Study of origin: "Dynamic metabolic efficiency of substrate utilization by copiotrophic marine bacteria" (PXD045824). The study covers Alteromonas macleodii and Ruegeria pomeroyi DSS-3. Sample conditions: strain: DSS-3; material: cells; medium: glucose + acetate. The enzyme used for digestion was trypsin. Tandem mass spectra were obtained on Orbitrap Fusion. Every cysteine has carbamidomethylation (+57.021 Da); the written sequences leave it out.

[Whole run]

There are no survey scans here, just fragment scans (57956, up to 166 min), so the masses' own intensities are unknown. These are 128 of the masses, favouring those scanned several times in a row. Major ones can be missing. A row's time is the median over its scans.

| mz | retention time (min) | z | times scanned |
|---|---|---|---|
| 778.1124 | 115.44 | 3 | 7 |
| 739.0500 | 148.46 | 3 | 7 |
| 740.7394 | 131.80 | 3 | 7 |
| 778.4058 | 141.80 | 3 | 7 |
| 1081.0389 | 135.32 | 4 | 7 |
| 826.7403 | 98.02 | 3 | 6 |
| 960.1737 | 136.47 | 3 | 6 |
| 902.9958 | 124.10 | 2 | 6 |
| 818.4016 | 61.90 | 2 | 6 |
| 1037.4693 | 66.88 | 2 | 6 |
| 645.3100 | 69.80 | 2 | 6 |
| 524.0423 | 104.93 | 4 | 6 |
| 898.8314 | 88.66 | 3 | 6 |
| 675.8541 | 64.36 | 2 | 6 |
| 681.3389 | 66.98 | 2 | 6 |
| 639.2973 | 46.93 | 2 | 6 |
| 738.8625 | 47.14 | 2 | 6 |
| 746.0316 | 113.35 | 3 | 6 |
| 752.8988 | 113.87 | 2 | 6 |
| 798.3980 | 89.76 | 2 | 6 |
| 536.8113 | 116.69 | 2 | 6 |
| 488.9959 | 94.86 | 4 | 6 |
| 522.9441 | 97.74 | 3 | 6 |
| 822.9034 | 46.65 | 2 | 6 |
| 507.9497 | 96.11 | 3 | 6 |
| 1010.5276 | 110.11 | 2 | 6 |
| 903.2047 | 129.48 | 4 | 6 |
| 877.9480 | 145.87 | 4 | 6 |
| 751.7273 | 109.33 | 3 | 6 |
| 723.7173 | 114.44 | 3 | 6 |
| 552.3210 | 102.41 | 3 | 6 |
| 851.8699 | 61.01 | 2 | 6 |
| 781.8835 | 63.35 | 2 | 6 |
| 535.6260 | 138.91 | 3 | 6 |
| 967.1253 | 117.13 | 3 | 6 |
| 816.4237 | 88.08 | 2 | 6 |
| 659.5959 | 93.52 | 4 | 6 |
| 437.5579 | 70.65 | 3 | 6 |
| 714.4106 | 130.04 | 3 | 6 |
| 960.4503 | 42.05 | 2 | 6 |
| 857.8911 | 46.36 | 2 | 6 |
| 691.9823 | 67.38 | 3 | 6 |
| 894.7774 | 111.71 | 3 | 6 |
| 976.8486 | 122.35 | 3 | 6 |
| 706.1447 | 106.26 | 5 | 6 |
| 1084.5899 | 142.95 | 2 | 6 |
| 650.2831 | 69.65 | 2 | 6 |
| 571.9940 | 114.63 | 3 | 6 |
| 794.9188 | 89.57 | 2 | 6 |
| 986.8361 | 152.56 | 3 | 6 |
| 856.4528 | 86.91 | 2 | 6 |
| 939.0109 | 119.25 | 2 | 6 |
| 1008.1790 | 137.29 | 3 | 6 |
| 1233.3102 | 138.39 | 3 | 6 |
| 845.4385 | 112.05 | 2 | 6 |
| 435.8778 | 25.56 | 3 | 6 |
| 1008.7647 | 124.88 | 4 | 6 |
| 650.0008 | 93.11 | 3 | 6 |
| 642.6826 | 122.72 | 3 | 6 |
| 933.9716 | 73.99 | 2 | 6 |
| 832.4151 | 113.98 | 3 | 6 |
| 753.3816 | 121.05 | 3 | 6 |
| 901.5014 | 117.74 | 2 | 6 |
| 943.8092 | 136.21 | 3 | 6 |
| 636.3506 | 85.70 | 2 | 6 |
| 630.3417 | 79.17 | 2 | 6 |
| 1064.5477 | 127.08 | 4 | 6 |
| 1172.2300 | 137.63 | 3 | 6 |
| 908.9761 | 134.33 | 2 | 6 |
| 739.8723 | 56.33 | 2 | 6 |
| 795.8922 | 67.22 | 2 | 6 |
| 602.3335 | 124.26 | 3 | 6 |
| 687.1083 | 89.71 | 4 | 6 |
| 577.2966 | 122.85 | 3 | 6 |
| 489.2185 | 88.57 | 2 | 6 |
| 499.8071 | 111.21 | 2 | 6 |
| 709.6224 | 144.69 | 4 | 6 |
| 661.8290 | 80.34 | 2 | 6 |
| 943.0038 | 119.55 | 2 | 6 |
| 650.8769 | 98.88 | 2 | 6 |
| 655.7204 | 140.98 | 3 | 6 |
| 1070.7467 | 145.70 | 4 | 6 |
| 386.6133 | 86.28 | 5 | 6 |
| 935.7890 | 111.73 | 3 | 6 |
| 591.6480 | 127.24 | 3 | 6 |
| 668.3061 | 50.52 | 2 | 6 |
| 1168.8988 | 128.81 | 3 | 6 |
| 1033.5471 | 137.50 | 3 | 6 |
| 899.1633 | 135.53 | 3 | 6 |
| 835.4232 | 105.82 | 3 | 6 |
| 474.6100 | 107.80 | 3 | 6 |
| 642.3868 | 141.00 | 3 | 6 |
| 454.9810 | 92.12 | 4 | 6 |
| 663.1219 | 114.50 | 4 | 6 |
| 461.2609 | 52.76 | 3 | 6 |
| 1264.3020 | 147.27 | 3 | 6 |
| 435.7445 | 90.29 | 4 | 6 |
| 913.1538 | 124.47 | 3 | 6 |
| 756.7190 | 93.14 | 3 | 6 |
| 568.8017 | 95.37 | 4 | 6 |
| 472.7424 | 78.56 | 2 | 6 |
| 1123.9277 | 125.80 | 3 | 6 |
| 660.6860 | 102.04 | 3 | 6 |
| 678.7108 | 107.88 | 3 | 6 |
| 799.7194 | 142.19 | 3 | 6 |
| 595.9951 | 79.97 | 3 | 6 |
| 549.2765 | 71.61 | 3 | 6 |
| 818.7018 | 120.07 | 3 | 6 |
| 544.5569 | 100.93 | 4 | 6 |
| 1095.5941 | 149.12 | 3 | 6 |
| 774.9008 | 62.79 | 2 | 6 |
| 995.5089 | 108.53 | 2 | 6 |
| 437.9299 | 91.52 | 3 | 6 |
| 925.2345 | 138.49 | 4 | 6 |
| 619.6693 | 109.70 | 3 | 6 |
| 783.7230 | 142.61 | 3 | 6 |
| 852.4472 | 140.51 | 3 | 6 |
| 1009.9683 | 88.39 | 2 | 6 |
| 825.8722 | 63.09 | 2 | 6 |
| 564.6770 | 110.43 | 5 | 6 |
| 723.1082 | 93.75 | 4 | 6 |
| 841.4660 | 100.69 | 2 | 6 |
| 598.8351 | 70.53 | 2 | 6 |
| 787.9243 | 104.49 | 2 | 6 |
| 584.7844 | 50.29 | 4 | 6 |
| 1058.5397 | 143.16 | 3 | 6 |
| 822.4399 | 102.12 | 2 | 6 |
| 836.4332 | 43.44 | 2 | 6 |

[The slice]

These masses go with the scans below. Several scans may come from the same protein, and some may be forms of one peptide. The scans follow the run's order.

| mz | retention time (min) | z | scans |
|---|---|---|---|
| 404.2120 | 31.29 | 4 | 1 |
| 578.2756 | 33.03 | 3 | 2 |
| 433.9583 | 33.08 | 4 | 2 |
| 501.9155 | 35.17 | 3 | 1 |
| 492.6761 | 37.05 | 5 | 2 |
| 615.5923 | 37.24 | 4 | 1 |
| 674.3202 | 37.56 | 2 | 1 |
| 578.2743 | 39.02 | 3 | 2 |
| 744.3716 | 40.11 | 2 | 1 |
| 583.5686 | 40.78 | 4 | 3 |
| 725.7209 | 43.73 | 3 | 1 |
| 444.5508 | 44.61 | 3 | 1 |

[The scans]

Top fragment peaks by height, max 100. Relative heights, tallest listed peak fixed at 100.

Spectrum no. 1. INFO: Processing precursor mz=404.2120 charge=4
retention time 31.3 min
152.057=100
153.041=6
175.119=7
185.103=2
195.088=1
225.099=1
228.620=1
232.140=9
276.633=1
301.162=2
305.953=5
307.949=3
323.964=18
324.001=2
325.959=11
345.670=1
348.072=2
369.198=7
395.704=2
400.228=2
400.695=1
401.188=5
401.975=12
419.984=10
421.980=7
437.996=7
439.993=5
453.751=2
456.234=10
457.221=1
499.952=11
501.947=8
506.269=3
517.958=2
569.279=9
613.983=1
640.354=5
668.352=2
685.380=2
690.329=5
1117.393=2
Peak labels:
175.119 y(1)
232.140 y(2)
369.198 y(3)
185.103 y(3)++
456.234 y(4)
228.620 y(4)++
690.329 y(6)
345.670 y(6)++
301.162 b(3)
569.279 b(6)
668.352 b(7)
506.269 b(10)++
400.695 y(7)-H2O++
401.188 y(7)-NH3++
276.633 b(6)-NH3++
453.751 b(9)-H2O++
640.354 a(7)
Peptide candidates:
* GSRPGNVKQSFSHGR 99%

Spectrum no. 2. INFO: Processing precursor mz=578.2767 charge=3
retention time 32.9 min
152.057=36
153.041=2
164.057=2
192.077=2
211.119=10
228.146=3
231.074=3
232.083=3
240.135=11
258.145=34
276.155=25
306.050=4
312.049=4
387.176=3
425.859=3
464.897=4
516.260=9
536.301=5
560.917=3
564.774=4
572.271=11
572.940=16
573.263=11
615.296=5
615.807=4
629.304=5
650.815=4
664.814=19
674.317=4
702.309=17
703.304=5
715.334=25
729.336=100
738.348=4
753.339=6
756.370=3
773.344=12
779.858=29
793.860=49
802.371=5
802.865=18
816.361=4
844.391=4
Peak labels:
276.155 y(2)
516.260 y(9)++
753.339 y(13)++
228.146 b(2)
573.263 b(5)
702.309 b(6)
773.344 b(7)
387.176 b(7)++
844.391 b(8)
564.774 b(10)++
629.304 b(11)++
664.814 b(12)++
729.336 b(13)++
793.860 b(14)++
258.145 y(2)-H2O
211.119 b(2)-NH3
572.271 prec-H2O+++
Peptide candidates:
* ARESEEAAQREAEEK 99%

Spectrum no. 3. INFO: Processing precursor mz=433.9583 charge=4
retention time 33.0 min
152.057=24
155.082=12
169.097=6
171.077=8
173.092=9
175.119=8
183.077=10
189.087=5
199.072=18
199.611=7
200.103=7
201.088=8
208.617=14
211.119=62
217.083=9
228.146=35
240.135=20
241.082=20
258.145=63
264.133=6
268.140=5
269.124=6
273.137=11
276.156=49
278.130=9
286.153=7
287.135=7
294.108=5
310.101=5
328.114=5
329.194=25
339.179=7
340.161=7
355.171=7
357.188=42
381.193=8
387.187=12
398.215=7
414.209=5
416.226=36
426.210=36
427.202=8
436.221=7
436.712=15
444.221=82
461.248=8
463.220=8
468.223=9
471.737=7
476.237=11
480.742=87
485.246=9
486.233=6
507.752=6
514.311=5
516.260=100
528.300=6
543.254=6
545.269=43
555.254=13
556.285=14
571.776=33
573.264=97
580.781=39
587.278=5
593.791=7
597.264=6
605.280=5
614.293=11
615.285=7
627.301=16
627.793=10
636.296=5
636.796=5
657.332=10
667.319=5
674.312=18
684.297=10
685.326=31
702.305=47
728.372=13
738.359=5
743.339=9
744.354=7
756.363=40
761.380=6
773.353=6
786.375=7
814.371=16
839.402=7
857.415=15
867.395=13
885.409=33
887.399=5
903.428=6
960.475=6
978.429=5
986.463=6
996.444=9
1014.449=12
The same neutral mass as scan 2, in a different charge state and at about the same time. The peaks in common include that scan's b(2), b(5), b(6), y(2) and y(9)++.
Peak labels:
276.156 y(2)
476.237 y(4)
605.280 y(5)
761.380 y(6)
381.193 y(6)++
960.475 y(8)
480.742 y(8)++
516.260 y(9)++
580.781 y(10)++
228.146 b(2)
357.188 b(3)
444.221 b(4)
573.264 b(5)
287.135 b(5)++
702.305 b(6)
258.145 y(2)-H2O
387.187 y(3)-H2O
744.354 y(6)-NH3
436.221 y(7)-H2O++
436.712 y(7)-NH3++
471.737 y(8)-H2O++
507.752 y(9)-NH3++
571.776 y(10)-H2O++
636.296 y(11)-H2O++
636.796 y(11)-NH3++
211.119 b(2)-NH3
339.179 b(3)-H2O
340.161 b(3)-NH3
426.210 b(4)-H2O
555.254 b(5)-H2O
278.130 b(5)-H2O++
684.297 b(6)-H2O
329.194 a(3)
416.226 a(4)
545.269 a(5)
674.312 a(6)
173.092 internal EA-CO
183.077 internal EA-H2O
189.087 internal ES-CO
199.072 internal ES-H2O
200.103 internal AQ
201.088 internal EA
217.083 internal ES
268.140 internal RE-H2O
286.153 internal RE
414.209 internal QRE
485.246 internal AQRE
486.233 internal REAE
Peptide candidates:
* ARESEEAAQREAEEK 99%

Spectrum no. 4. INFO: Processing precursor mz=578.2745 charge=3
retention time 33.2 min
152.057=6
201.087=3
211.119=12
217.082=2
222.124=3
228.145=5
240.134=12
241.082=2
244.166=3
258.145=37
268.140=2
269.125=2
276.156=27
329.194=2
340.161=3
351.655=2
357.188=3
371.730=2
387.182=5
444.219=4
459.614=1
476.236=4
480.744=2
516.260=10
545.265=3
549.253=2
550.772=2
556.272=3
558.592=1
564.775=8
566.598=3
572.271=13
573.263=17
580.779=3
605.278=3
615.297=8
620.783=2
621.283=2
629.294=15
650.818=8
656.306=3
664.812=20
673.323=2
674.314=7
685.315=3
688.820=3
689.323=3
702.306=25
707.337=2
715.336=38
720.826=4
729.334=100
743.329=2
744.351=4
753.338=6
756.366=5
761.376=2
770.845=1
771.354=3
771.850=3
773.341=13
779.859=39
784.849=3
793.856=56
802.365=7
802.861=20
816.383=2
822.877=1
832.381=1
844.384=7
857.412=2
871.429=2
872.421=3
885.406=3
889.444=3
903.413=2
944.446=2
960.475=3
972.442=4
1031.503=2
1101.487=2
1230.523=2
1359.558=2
Same neutral mass as scan 3, at another charge and at about the same time. Shared peaks include scan 3's y(2), y(4), y(5), y(6), y(8), y(8)++, y(9)++ and y(10)++.
Peak labels:
276.156 y(2)
476.236 y(4)
605.278 y(5)
761.376 y(6)
889.444 y(7)
960.475 y(8)
480.744 y(8)++
1031.503 y(9)
516.260 y(9)++
580.779 y(10)++
688.820 y(12)++
753.338 y(13)++
228.145 b(2)
357.188 b(3)
444.219 b(4)
573.263 b(5)
702.306 b(6)
351.655 b(6)++
773.341 b(7)
844.384 b(8)
972.442 b(9)
564.775 b(10)++
629.294 b(11)++
664.812 b(12)++
729.334 b(13)++
793.856 b(14)++
258.145 y(2)-H2O
744.351 y(6)-NH3
871.429 y(7)-H2O
872.421 y(7)-NH3
822.877 y(14)-NH3++
211.119 b(2)-NH3
340.161 b(3)-NH3
620.783 b(11)-NH3++
656.306 b(12)-NH3++
720.826 b(13)-NH3++
784.849 b(14)-H2O++
329.194 a(3)
545.265 a(5)
674.314 a(6)
816.383 a(8)
944.446 a(9)
572.271 prec-H2O+++
201.087 internal EA
217.082 internal ES
621.283 b(11)-NH3++ M+1
689.323 y(12)++ M+1
Peptide candidates:
* ARESEEAAQREAEEK 99%

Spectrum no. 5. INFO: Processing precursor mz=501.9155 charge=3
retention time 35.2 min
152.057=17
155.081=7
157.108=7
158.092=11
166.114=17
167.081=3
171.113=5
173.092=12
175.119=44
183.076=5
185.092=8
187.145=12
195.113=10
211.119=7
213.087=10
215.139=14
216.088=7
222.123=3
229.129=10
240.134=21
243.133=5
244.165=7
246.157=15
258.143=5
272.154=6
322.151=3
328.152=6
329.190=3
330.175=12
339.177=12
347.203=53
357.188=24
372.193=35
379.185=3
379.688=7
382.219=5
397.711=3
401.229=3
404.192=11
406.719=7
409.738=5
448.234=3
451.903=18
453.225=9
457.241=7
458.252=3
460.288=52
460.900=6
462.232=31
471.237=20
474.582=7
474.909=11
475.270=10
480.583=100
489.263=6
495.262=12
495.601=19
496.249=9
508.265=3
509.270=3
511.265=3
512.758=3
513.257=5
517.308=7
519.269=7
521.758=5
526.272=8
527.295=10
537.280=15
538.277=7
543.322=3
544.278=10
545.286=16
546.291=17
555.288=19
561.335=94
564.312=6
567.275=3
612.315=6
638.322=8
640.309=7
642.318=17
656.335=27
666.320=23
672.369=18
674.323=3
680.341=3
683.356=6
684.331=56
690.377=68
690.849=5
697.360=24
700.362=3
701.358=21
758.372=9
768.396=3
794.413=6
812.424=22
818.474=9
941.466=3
Peak labels:
175.119 y(1)
166.114 y(2)++
404.192 y(6)++
674.323 y(12)++
382.219 b(4)
697.360 b(7)
768.396 b(8)
157.108 y(1)-H2O
158.092 y(1)-NH3
222.123 y(3)-NH3++
372.193 y(6)-CH4SO++
642.318 y(12)-CH4SO++
680.341 b(7)-NH3
480.583 prec-CH4SO+++
Peptide candidates:
* RPAGISDAEM(+15.99)ERR 90%
Another precursor seems to contribute: EARPTEKETLTAR (3+), giving y(2) 246.157, y(3) 347.203, b(3) 357.188, y(4) 460.288, b(5) 555.288, y(5) 561.335, b(6) 684.331, y(6) 690.377, b(7) 812.424, y(7) 818.474, b(8) 941.466

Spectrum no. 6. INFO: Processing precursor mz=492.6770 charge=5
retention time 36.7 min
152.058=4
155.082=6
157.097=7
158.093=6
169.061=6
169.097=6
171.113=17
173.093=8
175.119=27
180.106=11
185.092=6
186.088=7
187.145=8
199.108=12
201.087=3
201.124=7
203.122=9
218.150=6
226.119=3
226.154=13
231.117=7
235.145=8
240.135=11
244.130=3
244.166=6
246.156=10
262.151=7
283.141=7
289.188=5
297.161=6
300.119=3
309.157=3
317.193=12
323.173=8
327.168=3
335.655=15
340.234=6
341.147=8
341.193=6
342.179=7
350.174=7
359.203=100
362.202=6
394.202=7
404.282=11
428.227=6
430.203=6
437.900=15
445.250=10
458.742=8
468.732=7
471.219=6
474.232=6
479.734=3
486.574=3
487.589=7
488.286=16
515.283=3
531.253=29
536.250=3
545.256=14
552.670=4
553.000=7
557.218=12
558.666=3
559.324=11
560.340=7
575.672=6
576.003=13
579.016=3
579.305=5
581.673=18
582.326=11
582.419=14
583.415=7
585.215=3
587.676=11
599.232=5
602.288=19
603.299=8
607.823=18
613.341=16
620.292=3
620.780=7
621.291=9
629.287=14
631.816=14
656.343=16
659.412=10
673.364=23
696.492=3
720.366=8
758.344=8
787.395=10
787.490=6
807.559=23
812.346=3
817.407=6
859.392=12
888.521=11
Peak labels:
175.119 y(1)
262.151 y(2)
359.203 y(3)
180.106 y(3)++
474.232 y(4)
531.253 y(5)
602.288 y(6)
350.174 y(7)++
340.234 b(6)++
807.559 b(7)
404.282 b(7)++
558.666 b(18)+++
587.676 b(19)+++
158.093 y(1)-NH3
341.193 y(3)-H2O
342.179 y(3)-NH3
186.088 internal GAG
226.119 internal PGA
283.141 internal PGAG
300.119 internal DPS
341.147 internal PAGD
Peptide candidates:
* KRVVVPKPGAGKPSAGGSSPAGDPSR 90%

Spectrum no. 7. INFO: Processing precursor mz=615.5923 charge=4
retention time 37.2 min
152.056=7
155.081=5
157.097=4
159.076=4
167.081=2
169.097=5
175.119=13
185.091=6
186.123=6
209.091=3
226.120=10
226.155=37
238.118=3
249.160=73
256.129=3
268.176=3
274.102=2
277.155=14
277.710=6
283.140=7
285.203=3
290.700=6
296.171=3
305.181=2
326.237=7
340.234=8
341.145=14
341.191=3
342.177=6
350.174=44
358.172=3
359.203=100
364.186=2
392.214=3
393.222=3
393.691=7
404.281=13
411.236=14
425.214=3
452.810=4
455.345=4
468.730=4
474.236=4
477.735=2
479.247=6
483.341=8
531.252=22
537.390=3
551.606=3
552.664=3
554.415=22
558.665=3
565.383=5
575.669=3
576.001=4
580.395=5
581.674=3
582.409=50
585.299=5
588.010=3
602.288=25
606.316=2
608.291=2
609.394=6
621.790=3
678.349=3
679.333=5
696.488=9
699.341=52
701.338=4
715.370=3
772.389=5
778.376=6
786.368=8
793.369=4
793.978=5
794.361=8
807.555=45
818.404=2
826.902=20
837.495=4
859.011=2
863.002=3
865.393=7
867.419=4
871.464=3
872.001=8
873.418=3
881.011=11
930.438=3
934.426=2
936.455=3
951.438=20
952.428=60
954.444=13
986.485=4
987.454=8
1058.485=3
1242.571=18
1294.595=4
Same neutral mass as scan 6, at another charge and at about the same time. Shared peaks include that scan's b(7)++, b(18)+++, y(1), y(3), y(4), y(5), y(6) and y(7)++.
Peak labels:
175.119 y(1)
359.203 y(3)
474.236 y(4)
531.252 y(5)
602.288 y(6)
699.341 y(7)
350.174 y(7)++
786.368 y(8)
393.691 y(8)++
987.454 y(11)
1058.485 y(12)
1242.571 y(14)
621.790 y(14)++
778.376 y(18)++
826.902 y(19)++
551.606 y(19)+++
285.203 b(2)
483.341 b(4)
582.409 b(5)
340.234 b(6)++
807.555 b(7)
404.281 b(7)++
452.810 b(8)++
609.394 b(12)++
793.978 b(17)++
837.495 b(18)++
558.665 b(18)+++
881.011 b(19)++
341.191 y(3)-H2O
342.177 y(3)-NH3
268.176 b(2)-NH3
565.383 b(5)-NH3
872.001 b(19)-H2O++
455.345 a(4)
554.415 a(5)
155.081 internal PG
157.097 internal PS-CO
159.076 internal SA
167.081 internal PS-H2O
169.097 internal PA
185.091 internal PS
186.123 internal GK
226.120 internal PGA
226.155 internal PK
238.118 internal PSA-H2O
256.129 internal PSA
283.140 internal PGAG
341.145 internal PAGD
411.236 internal PGAGK
Peptide candidates:
* KRVVVPKPGAGKPSAGGSSPAGDPSR 99%

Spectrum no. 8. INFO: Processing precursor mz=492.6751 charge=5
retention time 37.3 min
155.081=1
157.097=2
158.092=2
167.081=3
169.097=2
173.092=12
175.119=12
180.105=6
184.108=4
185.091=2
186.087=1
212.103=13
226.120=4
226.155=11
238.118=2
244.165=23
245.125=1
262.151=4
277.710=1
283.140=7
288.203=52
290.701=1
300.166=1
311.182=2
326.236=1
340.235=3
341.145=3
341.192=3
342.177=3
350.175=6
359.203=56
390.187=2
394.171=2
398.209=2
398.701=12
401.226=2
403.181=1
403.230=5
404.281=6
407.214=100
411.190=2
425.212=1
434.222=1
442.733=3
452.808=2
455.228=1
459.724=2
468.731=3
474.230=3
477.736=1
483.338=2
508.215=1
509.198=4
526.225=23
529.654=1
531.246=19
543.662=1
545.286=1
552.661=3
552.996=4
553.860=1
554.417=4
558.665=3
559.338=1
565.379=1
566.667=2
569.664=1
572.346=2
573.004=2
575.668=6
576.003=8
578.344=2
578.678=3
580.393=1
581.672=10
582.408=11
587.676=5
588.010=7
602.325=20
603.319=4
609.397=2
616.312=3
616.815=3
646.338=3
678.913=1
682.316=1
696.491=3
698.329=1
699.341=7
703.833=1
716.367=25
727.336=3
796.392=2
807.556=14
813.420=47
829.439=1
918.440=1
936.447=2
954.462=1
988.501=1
Same neutral mass as scan 7, at another charge and at about the same time. The peaks in common include that scan's b(8)++, b(12)++, b(18)+++, y(1), y(3), y(4), y(7) and y(7)++.
Peak labels:
175.119 y(1)
262.151 y(2)
359.203 y(3)
180.105 y(3)++
474.230 y(4)
699.341 y(7)
350.175 y(7)++
483.338 b(4)
582.408 b(5)
340.235 b(6)++
807.556 b(7)
404.281 b(7)++
452.808 b(8)++
609.397 b(12)++
529.654 b(17)+++
558.665 b(18)+++
587.676 b(19)+++
158.092 y(1)-NH3
245.125 y(2)-NH3
341.192 y(3)-H2O
342.177 y(3)-NH3
682.316 y(7)-NH3
565.379 b(5)-NH3
554.417 a(5)
186.087 internal GAG
226.120 internal PGA
283.140 internal PGAG
341.145 internal PAGD
588.010 b(19)+++ M+1
Peptide candidates:
* KRVVVPKPGAGKPSAGGSSPAGDPSR 99%

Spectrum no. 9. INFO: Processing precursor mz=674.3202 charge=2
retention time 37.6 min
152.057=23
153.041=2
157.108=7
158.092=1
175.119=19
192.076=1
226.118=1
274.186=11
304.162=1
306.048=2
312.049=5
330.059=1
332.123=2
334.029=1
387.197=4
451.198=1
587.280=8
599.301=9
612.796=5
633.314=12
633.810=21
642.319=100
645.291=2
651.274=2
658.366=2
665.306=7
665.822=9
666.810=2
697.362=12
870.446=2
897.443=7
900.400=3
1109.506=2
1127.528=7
Peak labels:
175.119 y(1)
304.162 y(2)
451.198 y(3)
651.274 y(5)
697.362 b(7)
897.443 b(9)
157.108 y(1)-H2O
158.092 y(1)-NH3
387.197 y(3)-CH4SO
587.280 y(5)-CH4SO
1127.528 y(11)-CH4SO
642.319 prec-CH4SO++
Peptide candidates:
* RPAGISDAEM(+15.99)ER 90%

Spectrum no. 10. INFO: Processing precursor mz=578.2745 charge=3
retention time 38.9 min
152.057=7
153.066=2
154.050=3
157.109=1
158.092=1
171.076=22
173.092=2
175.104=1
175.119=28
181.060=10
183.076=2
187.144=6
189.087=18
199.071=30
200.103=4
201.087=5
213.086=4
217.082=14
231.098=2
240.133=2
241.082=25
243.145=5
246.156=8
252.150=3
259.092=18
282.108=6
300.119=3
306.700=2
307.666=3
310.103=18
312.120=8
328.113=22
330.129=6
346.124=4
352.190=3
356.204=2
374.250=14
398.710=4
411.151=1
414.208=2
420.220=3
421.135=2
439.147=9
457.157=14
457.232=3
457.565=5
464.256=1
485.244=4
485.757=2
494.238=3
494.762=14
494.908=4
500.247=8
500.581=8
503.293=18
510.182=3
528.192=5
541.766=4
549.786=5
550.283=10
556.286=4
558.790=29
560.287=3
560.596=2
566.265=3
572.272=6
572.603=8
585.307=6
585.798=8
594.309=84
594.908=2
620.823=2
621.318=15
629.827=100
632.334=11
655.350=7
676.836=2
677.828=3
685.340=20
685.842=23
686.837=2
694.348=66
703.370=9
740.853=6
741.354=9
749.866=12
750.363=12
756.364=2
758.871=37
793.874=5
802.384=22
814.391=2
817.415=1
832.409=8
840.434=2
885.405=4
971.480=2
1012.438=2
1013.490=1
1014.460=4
Peak labels:
175.119 y(1)
246.156 y(2)
374.250 y(3)
503.293 y(4)
252.150 y(4)++
632.334 y(5)
703.370 y(6)
352.190 y(6)++
832.409 y(7)
494.762 y(8)++
558.790 y(9)++
594.309 y(10)++
629.827 y(11)++
694.348 y(12)++
758.871 y(13)++
802.384 y(14)++
217.082 b(2)
346.124 b(3)
157.109 y(1)-H2O
158.092 y(1)-NH3
243.145 y(4)-H2O++
307.666 y(5)-H2O++
971.480 y(8)-NH3
485.757 y(8)-H2O++
549.786 y(9)-H2O++
550.283 y(9)-NH3++
585.307 y(10)-H2O++
585.798 y(10)-NH3++
620.823 y(11)-H2O++
621.318 y(11)-NH3++
685.340 y(12)-H2O++
685.842 y(12)-NH3++
749.866 y(13)-H2O++
750.363 y(13)-NH3++
793.874 y(14)-NH3++
199.071 b(2)-H2O
328.113 b(3)-H2O
457.157 b(4)-H2O
528.192 b(5)-H2O
1012.438 b(9)-H2O
189.087 a(2)
572.272 prec-H2O+++
572.603 prec-NH3+++
173.092 internal EA-CO
183.076 internal EA-H2O
200.103 internal AQ
201.087 internal EA
231.098 internal EE-CO
241.082 internal EE-H2O
259.092 internal EE
312.120 internal EEA-H2O
330.129 internal EEA
356.204 internal AQR
414.208 internal QRE
485.244 internal AQRE
Peptide candidates:
* ESEEAAQREAEEKAR 99%

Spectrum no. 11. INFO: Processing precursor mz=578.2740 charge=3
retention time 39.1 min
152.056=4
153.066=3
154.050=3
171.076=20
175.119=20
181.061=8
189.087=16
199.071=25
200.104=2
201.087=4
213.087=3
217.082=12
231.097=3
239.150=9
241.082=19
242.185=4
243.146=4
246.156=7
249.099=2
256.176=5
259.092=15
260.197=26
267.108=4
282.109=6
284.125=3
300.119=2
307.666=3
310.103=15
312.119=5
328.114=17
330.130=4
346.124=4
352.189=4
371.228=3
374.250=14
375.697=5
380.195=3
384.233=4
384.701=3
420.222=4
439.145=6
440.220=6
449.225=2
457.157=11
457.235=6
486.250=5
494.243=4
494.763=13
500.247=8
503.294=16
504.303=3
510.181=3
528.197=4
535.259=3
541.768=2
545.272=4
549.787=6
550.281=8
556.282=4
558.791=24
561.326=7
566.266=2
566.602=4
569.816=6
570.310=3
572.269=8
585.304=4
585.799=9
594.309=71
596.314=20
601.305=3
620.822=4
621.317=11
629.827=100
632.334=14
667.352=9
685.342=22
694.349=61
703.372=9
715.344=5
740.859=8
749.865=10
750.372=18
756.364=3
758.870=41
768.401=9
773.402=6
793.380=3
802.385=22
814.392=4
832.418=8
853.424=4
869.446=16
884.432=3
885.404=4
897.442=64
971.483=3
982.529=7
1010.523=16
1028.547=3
Same precursor as scan 10 and at about the same time. The peaks in common include that scan's y(7), y(8)++, y(9)++, y(10)++, y(11)++, y(12)++, y(13)++ and y(14)++.
Peak labels:
175.119 y(1)
246.156 y(2)
374.250 y(3)
503.294 y(4)
632.334 y(5)
703.372 y(6)
352.189 y(6)++
832.418 y(7)
494.763 y(8)++
558.791 y(9)++
594.309 y(10)++
629.827 y(11)++
694.349 y(12)++
758.870 y(13)++
802.385 y(14)++
535.259 y(14)+++
217.082 b(2)
346.124 b(3)
243.146 y(4)-H2O++
307.666 y(5)-H2O++
971.483 y(8)-NH3
486.250 y(8)-NH3++
549.787 y(9)-H2O++
550.281 y(9)-NH3++
585.304 y(10)-H2O++
585.799 y(10)-NH3++
620.822 y(11)-H2O++
621.317 y(11)-NH3++
685.342 y(12)-H2O++
749.865 y(13)-H2O++
793.380 y(14)-H2O++
199.071 b(2)-H2O
328.114 b(3)-H2O
457.157 b(4)-H2O
528.197 b(5)-H2O
189.087 a(2)
572.269 prec-H2O+++
200.104 internal AQ
201.087 internal EA
231.097 internal EE-CO
241.082 internal EE-H2O
259.092 internal EE
312.119 internal EEA-H2O
330.130 internal EEA
750.372 y(13)-H2O++ M+1
Peptide candidates:
* ESEEAAQREAEEKAR 99%
Another precursor seems to contribute: VRQPDATELK (2+), giving b(2) 256.176, y(2) 260.197, b(3) 384.233, y(5) 561.326, b(5) 596.314, b(6) 667.352, b(7) 768.401, y(7) 773.402, b(8) 897.442, b(9) 1010.523

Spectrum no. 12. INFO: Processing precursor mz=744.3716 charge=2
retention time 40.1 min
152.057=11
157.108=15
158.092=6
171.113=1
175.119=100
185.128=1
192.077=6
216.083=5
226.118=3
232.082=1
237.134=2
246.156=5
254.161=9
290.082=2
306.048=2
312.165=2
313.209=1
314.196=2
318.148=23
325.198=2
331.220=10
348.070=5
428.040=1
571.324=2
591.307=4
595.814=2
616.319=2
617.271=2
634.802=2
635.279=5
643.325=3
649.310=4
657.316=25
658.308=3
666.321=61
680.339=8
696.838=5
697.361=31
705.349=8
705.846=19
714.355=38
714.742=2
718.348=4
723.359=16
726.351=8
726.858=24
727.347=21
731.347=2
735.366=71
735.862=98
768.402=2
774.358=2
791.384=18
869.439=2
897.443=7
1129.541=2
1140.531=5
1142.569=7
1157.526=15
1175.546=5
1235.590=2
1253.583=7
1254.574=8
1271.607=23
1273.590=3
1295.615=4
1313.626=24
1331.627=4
Against scan 5, the neutral mass is about 16.00 Da lighter. The peaks in common include that scan's b(7), b(8) and y(1). Shifted by that mass, divided by the ion's charge: scan 5's y(12)++ to 666.321.
Peak labels:
175.119 y(1)
331.220 y(2)
591.307 y(4)
791.384 y(6)
1331.627 y(12)
666.321 y(12)++
254.161 b(2)
325.198 b(3)
697.361 b(7)
768.402 b(8)
897.443 b(9)
1157.526 b(11)
1313.626 b(12)
657.316 b(12)++
157.108 y(1)-H2O
158.092 y(1)-NH3
313.209 y(2)-H2O
314.196 y(2)-NH3
774.358 y(6)-NH3
237.134 b(2)-NH3
680.339 b(7)-NH3
1295.615 b(12)-H2O
735.366 prec-H2O++
735.862 prec-NH3++
171.113 internal GI
226.118 internal PAG
Peptide candidates:
* RPAGISDAEMERR 99%

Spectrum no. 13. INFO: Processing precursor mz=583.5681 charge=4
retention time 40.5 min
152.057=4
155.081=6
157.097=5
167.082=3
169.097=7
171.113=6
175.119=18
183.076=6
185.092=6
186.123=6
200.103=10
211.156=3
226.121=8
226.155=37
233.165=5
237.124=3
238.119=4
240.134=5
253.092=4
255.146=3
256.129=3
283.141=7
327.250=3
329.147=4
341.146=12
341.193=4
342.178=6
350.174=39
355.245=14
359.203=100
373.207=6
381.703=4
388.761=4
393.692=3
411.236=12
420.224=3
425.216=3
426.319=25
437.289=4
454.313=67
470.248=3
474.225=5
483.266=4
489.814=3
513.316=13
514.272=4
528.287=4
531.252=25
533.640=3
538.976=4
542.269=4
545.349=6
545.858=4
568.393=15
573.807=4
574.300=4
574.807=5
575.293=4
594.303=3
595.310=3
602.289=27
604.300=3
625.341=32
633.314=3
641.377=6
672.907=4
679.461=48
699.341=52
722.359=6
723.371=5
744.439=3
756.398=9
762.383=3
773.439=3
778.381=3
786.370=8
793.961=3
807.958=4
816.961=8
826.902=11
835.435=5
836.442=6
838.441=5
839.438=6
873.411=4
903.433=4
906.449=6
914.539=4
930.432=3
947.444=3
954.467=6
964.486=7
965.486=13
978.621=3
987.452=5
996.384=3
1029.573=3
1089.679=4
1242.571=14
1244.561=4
Relative to scan 8, the neutral mass is about 128.10 Da lighter. Shared peaks include that scan's y(1), y(3), y(4), y(7) and y(7)++. Shifted by that mass, divided by the ion's charge: that scan's b(4) to 355.245 (b(3) here), b(5) to 454.313 (b(4) here), b(7) to 679.461 (b(6) here), b(8)++ to 388.761 (b(7)++ here), b(12)++ to 545.349 (b(11)++ here).
Peak labels:
175.119 y(1)
359.203 y(3)
474.225 y(4)
531.252 y(5)
602.289 y(6)
699.341 y(7)
350.174 y(7)++
786.370 y(8)
393.692 y(8)++
873.411 y(9)
930.432 y(10)
987.452 y(11)
1242.571 y(14)
778.381 y(18)++
826.902 y(19)++
594.303 y(20)+++
355.245 b(3)
454.313 b(4)
679.461 b(6)
388.761 b(7)++
1089.679 b(11)
545.349 b(11)++
672.907 b(14)++
773.439 b(17)++
816.961 b(18)++
341.193 y(3)-H2O
342.178 y(3)-NH3
437.289 b(4)-NH3
807.958 b(18)-H2O++
327.250 a(3)
426.319 a(4)
155.081 internal PG
157.097 internal PS-CO
167.082 internal PS-H2O
169.097 internal PA
185.092 internal PS
186.123 internal GK
226.121 internal PGA
226.155 internal PK
238.119 internal PSA-H2O
256.129 internal PSA
283.141 internal PGAG
329.147 internal GSSP
341.146 internal PAGD
411.236 internal PGAGK
Peptide candidates:
* RVVVPKPGAGKPSAGGSSPAGDPSR 99%

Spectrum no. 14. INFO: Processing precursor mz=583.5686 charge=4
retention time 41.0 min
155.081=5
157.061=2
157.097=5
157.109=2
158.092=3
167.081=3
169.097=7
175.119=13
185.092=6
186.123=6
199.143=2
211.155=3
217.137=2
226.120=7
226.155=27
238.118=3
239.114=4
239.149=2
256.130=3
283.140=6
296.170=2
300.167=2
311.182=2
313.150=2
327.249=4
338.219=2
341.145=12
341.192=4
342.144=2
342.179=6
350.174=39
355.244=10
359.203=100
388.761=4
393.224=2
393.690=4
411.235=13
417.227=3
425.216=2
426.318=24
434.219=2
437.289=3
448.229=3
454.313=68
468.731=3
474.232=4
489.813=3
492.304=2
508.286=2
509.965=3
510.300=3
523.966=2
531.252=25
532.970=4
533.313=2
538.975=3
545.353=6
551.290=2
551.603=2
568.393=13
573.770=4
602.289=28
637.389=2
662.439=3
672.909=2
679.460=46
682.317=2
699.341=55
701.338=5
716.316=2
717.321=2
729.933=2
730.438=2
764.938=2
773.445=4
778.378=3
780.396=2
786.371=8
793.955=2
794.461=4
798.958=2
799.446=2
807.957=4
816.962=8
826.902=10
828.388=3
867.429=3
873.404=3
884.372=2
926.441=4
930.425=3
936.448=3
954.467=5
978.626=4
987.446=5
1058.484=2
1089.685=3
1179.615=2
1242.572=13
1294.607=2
The same precursor as scan 13. Shared peaks include scan 13's y(8), y(8)++, y(9), y(10), y(11), y(14), y(18)++ and y(19)++.
Peak labels:
175.119 y(1)
359.203 y(3)
474.232 y(4)
531.252 y(5)
602.289 y(6)
699.341 y(7)
350.174 y(7)++
786.371 y(8)
393.690 y(8)++
873.404 y(9)
930.425 y(10)
987.446 y(11)
1058.484 y(12)
1242.572 y(14)
778.378 y(18)++
826.902 y(19)++
551.603 y(19)+++
355.244 b(3)
454.313 b(4)
679.460 b(6)
388.761 b(7)++
1089.685 b(11)
637.389 b(13)++
672.909 b(14)++
729.933 b(16)++
773.445 b(17)++
816.962 b(18)++
157.109 y(1)-H2O
158.092 y(1)-NH3
341.192 y(3)-H2O
342.179 y(3)-NH3
682.317 y(7)-NH3
239.149 b(2)-NH3
338.219 b(3)-NH3
437.289 b(4)-NH3
662.439 b(6)-NH3
764.938 b(17)-NH3++
807.957 b(18)-H2O++
327.249 a(3)
426.318 a(4)
155.081 internal PG
157.097 internal PS-CO
167.081 internal PS-H2O
169.097 internal PA
185.092 internal PS
186.123 internal GK
199.143 internal VV
226.120 internal PGA
226.155 internal PK
238.118 internal PSA-H2O
256.130 internal PSA
283.140 internal PGAG
313.150 internal PSAG
341.145 internal PAGD
411.235 internal PGAGK
508.286 internal PKPGAG
730.438 b(16)++ M+1
Peptide candidates:
* RVVVPKPGAGKPSAGGSSPAGDPSR 99%

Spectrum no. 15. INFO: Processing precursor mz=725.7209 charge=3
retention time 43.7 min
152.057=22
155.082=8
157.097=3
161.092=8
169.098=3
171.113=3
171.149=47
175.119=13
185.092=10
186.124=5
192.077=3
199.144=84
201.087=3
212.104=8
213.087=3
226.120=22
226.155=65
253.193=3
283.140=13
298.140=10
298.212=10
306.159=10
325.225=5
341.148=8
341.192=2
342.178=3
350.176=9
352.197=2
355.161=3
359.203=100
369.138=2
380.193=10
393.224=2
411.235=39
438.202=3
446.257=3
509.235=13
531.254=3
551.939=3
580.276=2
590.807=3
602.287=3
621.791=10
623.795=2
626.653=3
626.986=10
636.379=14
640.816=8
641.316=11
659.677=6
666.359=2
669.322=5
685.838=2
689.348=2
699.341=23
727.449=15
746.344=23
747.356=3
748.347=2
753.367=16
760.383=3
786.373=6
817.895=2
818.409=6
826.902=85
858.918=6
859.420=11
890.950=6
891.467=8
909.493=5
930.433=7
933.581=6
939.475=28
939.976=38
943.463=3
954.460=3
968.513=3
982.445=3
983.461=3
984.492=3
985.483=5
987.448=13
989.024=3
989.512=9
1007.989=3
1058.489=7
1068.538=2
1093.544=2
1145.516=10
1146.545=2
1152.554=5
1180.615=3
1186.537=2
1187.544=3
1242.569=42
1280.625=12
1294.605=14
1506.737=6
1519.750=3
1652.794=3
Compared with scan 13, the neutral mass is about 156.10 Da lighter. Recurring here: that scan's y(6), y(7), y(7)++, y(8), y(10), y(11), y(14) and y(19)++. Shifted by that mass: scan 13's b(3) to 199.144 (b(2) here), b(4) to 298.212 (b(3) here), b(11) to 933.581 (b(10) here).
Peak labels:
175.119 y(1)
359.203 y(3)
531.254 y(5)
602.287 y(6)
699.341 y(7)
350.176 y(7)++
786.373 y(8)
930.433 y(10)
987.448 y(11)
1058.489 y(12)
1145.516 y(13)
1242.569 y(14)
621.791 y(14)++
685.838 y(15)++
1652.794 y(19)
826.902 y(19)++
890.950 y(20)++
939.475 y(21)++
626.653 y(21)+++
659.677 y(22)+++
199.144 b(2)
298.212 b(3)
933.581 b(10)
341.192 y(3)-H2O
342.178 y(3)-NH3
817.895 y(19)-H2O++
171.149 a(2)
155.082 internal PG
157.097 internal PS-CO
169.098 internal PA
185.092 internal PS
186.124 internal GK
213.087 internal DP
226.120 internal PGA
226.155 internal PK
283.140 internal PGAG
325.225 internal VPK
341.148 internal PAGD
411.235 internal PGAGK
939.976 y(21)++ M+1
Peptide candidates:
* VVVPKPGAGKPSAGGSSPAGDPSR 99%

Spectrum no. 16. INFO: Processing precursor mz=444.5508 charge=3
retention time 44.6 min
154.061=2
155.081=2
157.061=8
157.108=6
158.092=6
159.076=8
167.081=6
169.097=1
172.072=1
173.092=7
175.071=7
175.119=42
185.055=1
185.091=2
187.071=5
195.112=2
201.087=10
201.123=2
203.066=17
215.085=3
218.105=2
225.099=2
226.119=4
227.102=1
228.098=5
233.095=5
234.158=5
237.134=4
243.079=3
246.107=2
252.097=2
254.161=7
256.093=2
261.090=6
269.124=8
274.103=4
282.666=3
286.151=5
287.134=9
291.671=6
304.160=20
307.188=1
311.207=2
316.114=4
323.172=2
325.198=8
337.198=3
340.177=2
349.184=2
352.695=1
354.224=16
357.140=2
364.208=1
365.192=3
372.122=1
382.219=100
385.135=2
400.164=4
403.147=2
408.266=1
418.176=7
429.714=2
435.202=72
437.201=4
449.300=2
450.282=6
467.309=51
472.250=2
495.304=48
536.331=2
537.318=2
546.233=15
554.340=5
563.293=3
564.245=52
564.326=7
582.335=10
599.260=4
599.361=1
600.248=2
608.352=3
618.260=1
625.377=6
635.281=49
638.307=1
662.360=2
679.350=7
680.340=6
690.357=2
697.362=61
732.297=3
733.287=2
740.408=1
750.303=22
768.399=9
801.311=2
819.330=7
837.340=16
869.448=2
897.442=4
Relative to scan 9, the neutral mass is about 16.00 Da lighter. Shared peaks include that scan's b(7), b(9), y(1) and y(2). Shifted by that mass: that scan's y(3) to 435.202, y(5) to 635.281.
Peak labels:
175.119 y(1)
304.160 y(2)
435.202 y(3)
218.105 y(3)++
564.245 y(4)
635.281 y(5)
750.303 y(6)
837.340 y(7)
254.161 b(2)
325.198 b(3)
382.219 b(4)
495.304 b(5)
582.335 b(6)
291.671 b(6)++
697.362 b(7)
349.184 b(7)++
768.399 b(8)
897.442 b(9)
157.108 y(1)-H2O
158.092 y(1)-NH3
286.151 y(2)-H2O
287.134 y(2)-NH3
418.176 y(3)-NH3
546.233 y(4)-H2O
618.260 y(5)-NH3
732.297 y(6)-H2O
733.287 y(6)-NH3
819.330 y(7)-H2O
237.134 b(2)-NH3
307.188 b(3)-H2O
364.208 b(4)-H2O
365.192 b(4)-NH3
564.326 b(6)-H2O
282.666 b(6)-H2O++
679.350 b(7)-H2O
680.340 b(7)-NH3
340.177 b(7)-H2O++
354.224 a(4)
467.309 a(5)
554.340 a(6)
740.408 a(8)
869.448 a(9)
159.076 internal DA-CO
169.097 internal PA
173.092 internal AE-CO
175.071 internal SD-CO
185.055 internal SD-H2O
187.071 internal DA
201.087 internal AE
201.123 internal IS
203.066 internal SD
226.119 internal PAG
233.095 internal EM-CO
243.079 internal EM-H2O
256.093 internal SDA-H2O
261.090 internal EM
274.103 internal SDA
316.114 internal DAE
403.147 internal SDAE
Peptide candidates:
* RPAGISDAEMER 99%

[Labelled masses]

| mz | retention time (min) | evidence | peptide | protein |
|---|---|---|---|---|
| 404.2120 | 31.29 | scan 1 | GSRPGNVKQSFSHGR | infB |
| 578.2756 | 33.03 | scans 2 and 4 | ARESEEAAQREAEEK | infB |
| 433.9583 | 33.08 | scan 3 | ARESEEAAQREAEEK | infB |
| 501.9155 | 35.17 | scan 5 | RPAGISDAEM(+15.99)ERR | infB |
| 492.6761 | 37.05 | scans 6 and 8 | KRVVVPKPGAGKPSAGGSSPAGDPSR | infB |
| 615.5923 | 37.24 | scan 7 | KRVVVPKPGAGKPSAGGSSPAGDPSR | infB |
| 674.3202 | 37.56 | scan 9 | RPAGISDAEM(+15.99)ER | infB |
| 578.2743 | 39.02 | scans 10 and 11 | ESEEAAQREAEEKAR | infB |
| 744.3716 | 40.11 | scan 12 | RPAGISDAEMERR | infB |
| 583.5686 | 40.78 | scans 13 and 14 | RVVVPKPGAGKPSAGGSSPAGDPSR | infB |
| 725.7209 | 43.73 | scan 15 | VVVPKPGAGKPSAGGSSPAGDPSR | infB |
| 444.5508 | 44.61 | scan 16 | RPAGISDAEMER | infB |

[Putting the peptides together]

- Scans 1, 2, 3, 4, 5, 6, 7, 8, 9, 10, 11, 12, 13, 14, 15 and 16: 8 peptides of Translation initiation factor IF-2 (infB, Q5LWL4). These scans cover residues 14-28, 39-77 and 86-102 of its 835 residues.